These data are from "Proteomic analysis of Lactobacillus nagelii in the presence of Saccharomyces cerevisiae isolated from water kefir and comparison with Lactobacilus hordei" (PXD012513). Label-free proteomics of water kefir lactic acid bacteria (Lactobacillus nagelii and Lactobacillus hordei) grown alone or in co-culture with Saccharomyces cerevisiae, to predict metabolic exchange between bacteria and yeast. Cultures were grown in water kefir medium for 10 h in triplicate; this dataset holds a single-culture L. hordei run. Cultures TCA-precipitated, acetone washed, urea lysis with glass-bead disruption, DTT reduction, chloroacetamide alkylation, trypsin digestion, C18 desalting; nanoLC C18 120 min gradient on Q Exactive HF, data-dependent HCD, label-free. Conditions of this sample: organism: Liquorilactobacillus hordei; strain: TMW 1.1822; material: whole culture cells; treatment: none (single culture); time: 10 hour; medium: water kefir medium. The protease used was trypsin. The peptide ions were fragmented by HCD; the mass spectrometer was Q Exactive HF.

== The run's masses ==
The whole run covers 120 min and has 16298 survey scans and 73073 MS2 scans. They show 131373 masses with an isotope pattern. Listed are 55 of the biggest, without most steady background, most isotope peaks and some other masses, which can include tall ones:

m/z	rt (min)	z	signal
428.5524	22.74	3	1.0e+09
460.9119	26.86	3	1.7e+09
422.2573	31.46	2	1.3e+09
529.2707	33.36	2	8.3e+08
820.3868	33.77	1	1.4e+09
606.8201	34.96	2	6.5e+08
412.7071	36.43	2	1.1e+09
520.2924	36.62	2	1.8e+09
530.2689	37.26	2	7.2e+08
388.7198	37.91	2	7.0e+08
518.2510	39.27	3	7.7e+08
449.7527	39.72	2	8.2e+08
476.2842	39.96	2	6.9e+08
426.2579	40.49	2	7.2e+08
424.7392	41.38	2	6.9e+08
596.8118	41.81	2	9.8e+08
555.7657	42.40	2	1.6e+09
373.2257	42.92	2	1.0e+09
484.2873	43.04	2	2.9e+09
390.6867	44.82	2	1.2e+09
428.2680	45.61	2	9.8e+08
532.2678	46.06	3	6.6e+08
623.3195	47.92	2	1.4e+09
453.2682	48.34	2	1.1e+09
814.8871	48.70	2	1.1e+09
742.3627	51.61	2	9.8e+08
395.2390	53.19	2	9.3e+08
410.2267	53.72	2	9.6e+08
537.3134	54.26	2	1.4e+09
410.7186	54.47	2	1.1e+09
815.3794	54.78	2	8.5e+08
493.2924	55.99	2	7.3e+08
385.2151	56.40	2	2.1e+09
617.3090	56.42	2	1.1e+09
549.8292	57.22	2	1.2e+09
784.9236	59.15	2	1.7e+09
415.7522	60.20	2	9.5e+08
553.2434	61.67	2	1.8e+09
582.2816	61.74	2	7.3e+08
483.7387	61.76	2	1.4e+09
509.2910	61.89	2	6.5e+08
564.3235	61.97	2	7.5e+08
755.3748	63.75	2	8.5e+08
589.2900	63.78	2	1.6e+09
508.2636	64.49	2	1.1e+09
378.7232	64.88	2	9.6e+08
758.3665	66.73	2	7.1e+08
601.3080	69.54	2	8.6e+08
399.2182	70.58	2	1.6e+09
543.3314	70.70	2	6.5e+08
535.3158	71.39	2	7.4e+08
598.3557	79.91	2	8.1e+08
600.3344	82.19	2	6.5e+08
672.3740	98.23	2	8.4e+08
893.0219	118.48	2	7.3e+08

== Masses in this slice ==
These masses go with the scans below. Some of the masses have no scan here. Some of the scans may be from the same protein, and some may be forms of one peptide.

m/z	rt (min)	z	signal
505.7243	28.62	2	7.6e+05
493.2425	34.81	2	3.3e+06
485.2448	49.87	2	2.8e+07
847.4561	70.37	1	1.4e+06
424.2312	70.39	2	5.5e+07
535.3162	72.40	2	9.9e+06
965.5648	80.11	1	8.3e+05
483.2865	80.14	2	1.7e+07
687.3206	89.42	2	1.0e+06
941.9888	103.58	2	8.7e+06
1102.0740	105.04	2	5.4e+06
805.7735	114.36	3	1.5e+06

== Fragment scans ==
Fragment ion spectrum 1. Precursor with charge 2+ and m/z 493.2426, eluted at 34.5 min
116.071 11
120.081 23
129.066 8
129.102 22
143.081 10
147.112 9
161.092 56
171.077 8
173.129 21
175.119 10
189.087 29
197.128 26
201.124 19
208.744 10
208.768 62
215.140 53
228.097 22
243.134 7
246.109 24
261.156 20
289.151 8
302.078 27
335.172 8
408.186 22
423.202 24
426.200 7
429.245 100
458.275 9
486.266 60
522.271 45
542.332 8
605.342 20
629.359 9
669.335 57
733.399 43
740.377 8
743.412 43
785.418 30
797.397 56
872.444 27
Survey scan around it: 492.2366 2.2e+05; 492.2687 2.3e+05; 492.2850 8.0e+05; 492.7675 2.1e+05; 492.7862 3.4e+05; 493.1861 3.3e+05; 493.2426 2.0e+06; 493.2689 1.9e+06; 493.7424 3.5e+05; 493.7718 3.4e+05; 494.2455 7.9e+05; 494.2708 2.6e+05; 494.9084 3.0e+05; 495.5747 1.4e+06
Best match: TSGAFVM(+15.99)TR (confidence 99%)
Fragment ions: 175.119 is y1, 423.202 is y3, 522.271 is y4, 669.335 is y5, 335.172 is y5²⁺, 740.377 is y6, 797.397 is y7, 189.087 is b2, 246.109 is b3, 458.275 is y4-CH4SO, 605.342 is y5-CH4SO, 733.399 is y7-CH4SO, 171.077 is b2-H2O, 228.097 is b3-H2O, 161.092 is a2, 120.081 is Imm-F

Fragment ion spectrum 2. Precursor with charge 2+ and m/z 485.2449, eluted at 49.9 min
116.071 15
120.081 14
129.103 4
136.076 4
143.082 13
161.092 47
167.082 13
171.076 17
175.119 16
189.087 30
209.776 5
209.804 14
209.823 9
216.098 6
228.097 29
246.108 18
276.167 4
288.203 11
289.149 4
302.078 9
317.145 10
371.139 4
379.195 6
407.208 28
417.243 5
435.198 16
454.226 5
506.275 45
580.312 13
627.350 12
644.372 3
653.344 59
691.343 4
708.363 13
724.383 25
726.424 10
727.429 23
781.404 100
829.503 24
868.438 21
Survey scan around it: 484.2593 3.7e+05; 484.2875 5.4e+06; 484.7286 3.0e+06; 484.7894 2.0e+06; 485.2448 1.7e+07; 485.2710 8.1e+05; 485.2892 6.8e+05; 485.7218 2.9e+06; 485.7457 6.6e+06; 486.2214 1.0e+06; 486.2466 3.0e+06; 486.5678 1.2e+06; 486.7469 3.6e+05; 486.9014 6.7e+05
Relative to scan 1, the neutral mass is about 16.00 Da lighter. The peaks in common include that scan's b2, b3 and y1. Moved by the same mass: that scan's y3 to 407.208, y4 to 506.275, y5 to 653.344, y6 to 724.383, y7 to 781.404.
Best match: TSGAFVMTR (confidence 99%)
Fragment ions: 175.119 is y1, 276.167 is y2, 407.208 is y3, 506.275 is y4, 653.344 is y5, 724.383 is y6, 781.404 is y7, 868.438 is y8, 189.087 is b2, 246.108 is b3, 317.145 is b4, 171.076 is b2-H2O, 228.097 is b3-H2O, 161.092 is a2, 289.149 is a4, 216.098 is int(SGA), 120.081 is Imm-F

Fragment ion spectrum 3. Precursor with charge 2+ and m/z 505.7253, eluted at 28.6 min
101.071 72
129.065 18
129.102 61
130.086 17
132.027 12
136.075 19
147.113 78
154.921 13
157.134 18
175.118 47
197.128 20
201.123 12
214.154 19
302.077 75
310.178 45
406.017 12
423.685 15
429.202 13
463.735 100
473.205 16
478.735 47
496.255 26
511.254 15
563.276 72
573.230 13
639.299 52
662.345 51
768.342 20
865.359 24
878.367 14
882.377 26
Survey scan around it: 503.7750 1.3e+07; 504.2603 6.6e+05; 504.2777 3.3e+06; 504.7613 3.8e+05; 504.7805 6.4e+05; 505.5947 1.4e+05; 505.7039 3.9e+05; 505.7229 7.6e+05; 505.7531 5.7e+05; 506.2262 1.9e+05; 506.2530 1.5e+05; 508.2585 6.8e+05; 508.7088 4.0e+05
Best match: GANEDDVYK (confidence 99%)
Fragment ions: 147.113 is y1, 310.178 is y2, 639.299 is y5, 768.342 is y6, 882.377 is y7, 129.065 is b2, 129.102 is y1-H2O, 130.086 is y1-NH3, 865.359 is y7-NH3, 101.071 is a2, 136.075 is Imm-Y

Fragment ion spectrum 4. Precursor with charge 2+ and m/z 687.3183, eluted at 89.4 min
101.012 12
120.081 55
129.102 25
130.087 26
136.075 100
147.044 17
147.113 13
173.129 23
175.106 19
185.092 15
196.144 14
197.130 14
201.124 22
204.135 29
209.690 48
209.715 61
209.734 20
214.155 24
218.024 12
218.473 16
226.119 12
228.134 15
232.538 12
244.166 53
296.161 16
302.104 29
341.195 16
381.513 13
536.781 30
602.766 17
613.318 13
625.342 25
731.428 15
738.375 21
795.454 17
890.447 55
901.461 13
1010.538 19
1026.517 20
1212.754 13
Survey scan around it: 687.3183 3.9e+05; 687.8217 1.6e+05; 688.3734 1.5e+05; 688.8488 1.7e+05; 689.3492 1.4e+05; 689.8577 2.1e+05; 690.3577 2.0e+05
Best match: no reliable match

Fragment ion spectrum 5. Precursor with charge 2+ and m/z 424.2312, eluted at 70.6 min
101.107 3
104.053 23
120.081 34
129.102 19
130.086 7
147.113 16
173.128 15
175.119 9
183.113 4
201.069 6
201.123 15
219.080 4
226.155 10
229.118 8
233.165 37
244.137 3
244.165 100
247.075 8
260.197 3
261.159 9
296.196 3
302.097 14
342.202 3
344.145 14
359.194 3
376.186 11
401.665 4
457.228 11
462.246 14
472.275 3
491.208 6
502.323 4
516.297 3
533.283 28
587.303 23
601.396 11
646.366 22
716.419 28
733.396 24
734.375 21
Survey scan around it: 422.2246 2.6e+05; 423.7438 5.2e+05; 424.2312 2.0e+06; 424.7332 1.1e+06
Best match: LFDIDPK (confidence 99%)
Fragment ions: 147.113 is y1, 244.165 is y2, 359.194 is y3, 472.275 is y4, 587.303 is y5, 734.375 is y6, 261.159 is b2, 376.186 is b3, 129.102 is y1-H2O, 130.086 is y1-NH3, 226.155 is y2-H2O, 233.165 is a2, 229.118 is int(DI), 344.145 is int(DID), 101.107 is Imm-K, 120.081 is Imm-F
Probably mixed in: LSIAWTR, charge 2, m/z 423.74; its peaks: 175.119 is y1, 201.123 is b2, 462.246 is y3, 533.283 is y4, 646.366 is y5, 733.396 is y6

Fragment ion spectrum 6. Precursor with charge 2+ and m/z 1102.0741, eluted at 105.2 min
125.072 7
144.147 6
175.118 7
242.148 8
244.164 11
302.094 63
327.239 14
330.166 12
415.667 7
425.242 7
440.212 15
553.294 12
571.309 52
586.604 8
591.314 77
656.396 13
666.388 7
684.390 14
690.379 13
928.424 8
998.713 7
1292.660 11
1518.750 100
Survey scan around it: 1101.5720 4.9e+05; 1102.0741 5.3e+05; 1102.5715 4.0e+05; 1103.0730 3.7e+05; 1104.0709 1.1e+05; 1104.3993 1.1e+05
Best match: LAGISELPEGMSVIDVPSYPK picked at isotope +1 (confidence 90%)
Fragment ions: 244.164 is y2, 591.314 is y5, 690.379 is y6, 1292.660 is y12, 1518.750 is y14, 242.148 is b3, 571.309 is b6, 684.390 is b7, 553.294 is b6-H2O, 666.388 is b7-H2O, 656.396 is a7, 330.166 is int(ISE), 425.242 is int(IDVP)

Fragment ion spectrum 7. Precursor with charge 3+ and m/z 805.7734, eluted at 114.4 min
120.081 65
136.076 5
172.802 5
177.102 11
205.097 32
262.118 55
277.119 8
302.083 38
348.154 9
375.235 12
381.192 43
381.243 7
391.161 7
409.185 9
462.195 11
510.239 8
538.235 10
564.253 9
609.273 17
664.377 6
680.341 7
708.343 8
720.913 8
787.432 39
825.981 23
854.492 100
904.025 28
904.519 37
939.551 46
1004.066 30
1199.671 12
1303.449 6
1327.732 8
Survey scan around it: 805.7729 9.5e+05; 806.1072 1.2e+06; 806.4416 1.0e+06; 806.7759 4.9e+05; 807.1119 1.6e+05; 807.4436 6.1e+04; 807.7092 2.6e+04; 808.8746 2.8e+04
Best match: FGGFEAVGPILQGLNKPISDLSR (confidence 99%)
Fragment ions: 375.235 is y3, 787.432 is y7, 1199.671 is y11, 1327.732 is y12, 664.377 is y12²⁺, 720.913 is y13²⁺, 825.981 is y15²⁺, 854.492 is y16²⁺, 904.025 is y17²⁺, 939.551 is y18²⁺, 1004.066 is y19²⁺, 205.097 is b2, 262.118 is b3, 409.185 is b4, 538.235 is b5, 609.273 is b6, 708.343 is b7, 177.102 is a2, 381.192 is a4, 680.341 is a7, 277.119 is int(FE), 348.154 is int(FEA), 391.161 is int(GGFE), 120.081 is Imm-F, 904.519 is y17²⁺+i

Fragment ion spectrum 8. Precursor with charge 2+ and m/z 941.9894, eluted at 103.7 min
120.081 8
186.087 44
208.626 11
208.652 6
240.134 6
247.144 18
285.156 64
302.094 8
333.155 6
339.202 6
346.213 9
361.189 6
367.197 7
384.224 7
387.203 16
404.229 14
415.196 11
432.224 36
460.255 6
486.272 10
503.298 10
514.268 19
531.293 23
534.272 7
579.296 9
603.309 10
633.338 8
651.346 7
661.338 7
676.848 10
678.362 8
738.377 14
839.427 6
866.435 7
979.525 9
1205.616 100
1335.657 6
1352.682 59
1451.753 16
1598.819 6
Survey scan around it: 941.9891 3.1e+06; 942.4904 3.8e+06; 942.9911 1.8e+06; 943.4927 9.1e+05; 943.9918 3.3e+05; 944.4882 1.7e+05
Best match: ANVFVFPELQSGNIGYK (confidence 98%)
Fragment ions: 367.197 is y3, 651.346 is y6, 738.377 is y7, 866.435 is y8, 979.525 is y9, 1205.616 is y11, 603.309 is y11²⁺, 1352.682 is y12, 676.848 is y12²⁺, 1451.753 is y13, 1598.819 is y14, 186.087 is b2, 285.156 is b3, 432.224 is b4, 531.293 is b5, 678.362 is b6, 1335.657 is y12-NH3, 415.196 is b4-NH3, 514.268 is b5-NH3, 661.338 is b6-NH3, 404.229 is a4, 503.298 is a5, 247.144 is int(VF), 346.213 is int(VFV), 361.189 is int(NVF), 460.255 is int(NVFV), 120.081 is Imm-F

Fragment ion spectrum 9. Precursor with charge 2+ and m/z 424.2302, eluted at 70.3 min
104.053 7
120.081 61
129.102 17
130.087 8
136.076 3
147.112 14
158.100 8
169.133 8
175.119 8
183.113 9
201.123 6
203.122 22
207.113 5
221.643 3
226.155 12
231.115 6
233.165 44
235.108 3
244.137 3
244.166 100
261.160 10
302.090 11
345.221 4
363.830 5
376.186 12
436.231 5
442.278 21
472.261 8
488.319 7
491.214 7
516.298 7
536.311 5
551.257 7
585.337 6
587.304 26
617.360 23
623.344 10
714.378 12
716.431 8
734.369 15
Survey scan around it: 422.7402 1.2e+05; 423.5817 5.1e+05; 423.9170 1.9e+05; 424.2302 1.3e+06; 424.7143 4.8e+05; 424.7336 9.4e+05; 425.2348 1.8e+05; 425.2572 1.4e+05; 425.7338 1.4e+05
The same precursor as scan 5 and at about the same time. Recurring here: that scan's b2, b3, y1, y2, y5 and y6.
Best match: LFDIDPK (confidence 98%)
Fragment ions: 147.112 is y1, 244.166 is y2, 587.304 is y5, 734.369 is y6, 261.160 is b2, 376.186 is b3, 129.102 is y1-H2O, 130.087 is y1-NH3, 226.155 is y2-H2O, 233.165 is a2, 491.214 is int(FDID), 120.081 is Imm-F

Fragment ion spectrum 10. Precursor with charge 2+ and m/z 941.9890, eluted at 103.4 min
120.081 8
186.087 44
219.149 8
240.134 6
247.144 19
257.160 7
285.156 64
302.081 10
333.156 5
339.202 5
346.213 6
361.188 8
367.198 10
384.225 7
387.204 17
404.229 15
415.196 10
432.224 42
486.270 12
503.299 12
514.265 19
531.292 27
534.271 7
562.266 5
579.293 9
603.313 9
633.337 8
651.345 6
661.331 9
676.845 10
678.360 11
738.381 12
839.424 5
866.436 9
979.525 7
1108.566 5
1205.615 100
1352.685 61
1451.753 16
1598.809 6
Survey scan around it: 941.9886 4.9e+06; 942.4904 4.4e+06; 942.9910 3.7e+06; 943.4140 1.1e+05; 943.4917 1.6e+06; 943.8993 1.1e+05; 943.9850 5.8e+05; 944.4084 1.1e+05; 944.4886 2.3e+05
Same precursor as scan 8 and at about the same time. The peaks in common include that scan's y8, y9, y11, y11²⁺, y12, y12²⁺, y13 and y14.
Best match: ANVFVFPELQSGNIGYK (confidence 98%)
Fragment ions: 367.198 is y3, 651.345 is y6, 738.381 is y7, 866.436 is y8, 979.525 is y9, 1108.566 is y10, 1205.615 is y11, 603.313 is y11²⁺, 1352.685 is y12, 676.845 is y12²⁺, 1451.753 is y13, 1598.809 is y14, 186.087 is b2, 285.156 is b3, 432.224 is b4, 531.292 is b5, 678.360 is b6, 415.196 is b4-NH3, 514.265 is b5-NH3, 661.331 is b6-NH3, 257.160 is a3, 404.229 is a4, 503.299 is a5, 219.149 is int(VF-CO), 247.144 is int(VF), 346.213 is int(VFV), 361.188 is int(NVF), 120.081 is Imm-F

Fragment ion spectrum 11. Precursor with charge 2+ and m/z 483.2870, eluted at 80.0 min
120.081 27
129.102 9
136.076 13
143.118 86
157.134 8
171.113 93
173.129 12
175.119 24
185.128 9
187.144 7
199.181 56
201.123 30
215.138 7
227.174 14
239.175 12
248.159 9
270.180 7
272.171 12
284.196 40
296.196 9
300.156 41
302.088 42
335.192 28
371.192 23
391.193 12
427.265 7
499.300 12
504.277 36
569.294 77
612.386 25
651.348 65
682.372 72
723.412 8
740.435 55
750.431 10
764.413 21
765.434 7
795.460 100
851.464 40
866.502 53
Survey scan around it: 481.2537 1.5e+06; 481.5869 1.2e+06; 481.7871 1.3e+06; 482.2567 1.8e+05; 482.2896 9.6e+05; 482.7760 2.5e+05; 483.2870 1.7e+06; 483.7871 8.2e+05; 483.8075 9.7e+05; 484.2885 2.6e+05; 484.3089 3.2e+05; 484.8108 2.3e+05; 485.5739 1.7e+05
Best match: VALLSFSTK (confidence 99%)
Fragment ions: 248.159 is y2, 335.192 is y3, 569.294 is y5, 682.372 is y6, 795.460 is y7, 866.502 is y8, 171.113 is b2, 284.196 is b3, 129.102 is y1-H2O, 143.118 is a2, 157.134 is int(AL-CO), 173.129 is int(LS-CO), 185.128 is int(AL), 199.181 is int(LL-CO), 201.123 is int(LS), 227.174 is int(LL), 120.081 is Imm-F

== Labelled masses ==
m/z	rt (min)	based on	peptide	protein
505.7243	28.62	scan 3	GANEDDVYK	Phosphate acetyltransferase (A0A3Q8CCL4)
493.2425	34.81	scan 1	TSGAFVM(+15.99)TR	Phosphate acetyltransferase (A0A3Q8CCL4)
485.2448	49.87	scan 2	TSGAFVMTR	Phosphate acetyltransferase (A0A3Q8CCL4)
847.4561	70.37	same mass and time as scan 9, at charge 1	LFDIDPK	Phosphate acetyltransferase (A0A3Q8CCL4)
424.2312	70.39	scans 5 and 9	LFDIDPK	Phosphate acetyltransferase (A0A3Q8CCL4)
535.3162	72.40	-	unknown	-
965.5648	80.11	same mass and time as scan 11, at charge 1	VALLSFSTK	Phosphate acetyltransferase (A0A3Q8CCL4)
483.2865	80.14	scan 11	VALLSFSTK	Phosphate acetyltransferase (A0A3Q8CCL4)
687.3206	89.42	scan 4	unknown	-
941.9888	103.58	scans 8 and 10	ANVFVFPELQSGNIGYK	Phosphate acetyltransferase (A0A3Q8CCL4)
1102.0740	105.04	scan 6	LAGISELPEGMSVIDVPSYPK picked at isotope +1	Phosphate acetyltransferase (A0A3Q8CCL4)
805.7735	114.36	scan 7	FGGFEAVGPILQGLNKPISDLSR	Phosphate acetyltransferase (A0A3Q8CCL4)

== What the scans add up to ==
- Scans 1, 2, 3, 5, 6, 7, 8, 9, 10 and 11: 7 peptides of Phosphate acetyltransferase (BSQ49_03225, A0A3Q8CCL4, Liquorilactobacillus hordei). These scans cover residues 55-75, 149-157, 191-206, 261-277 and 282-313 of its 324 residues.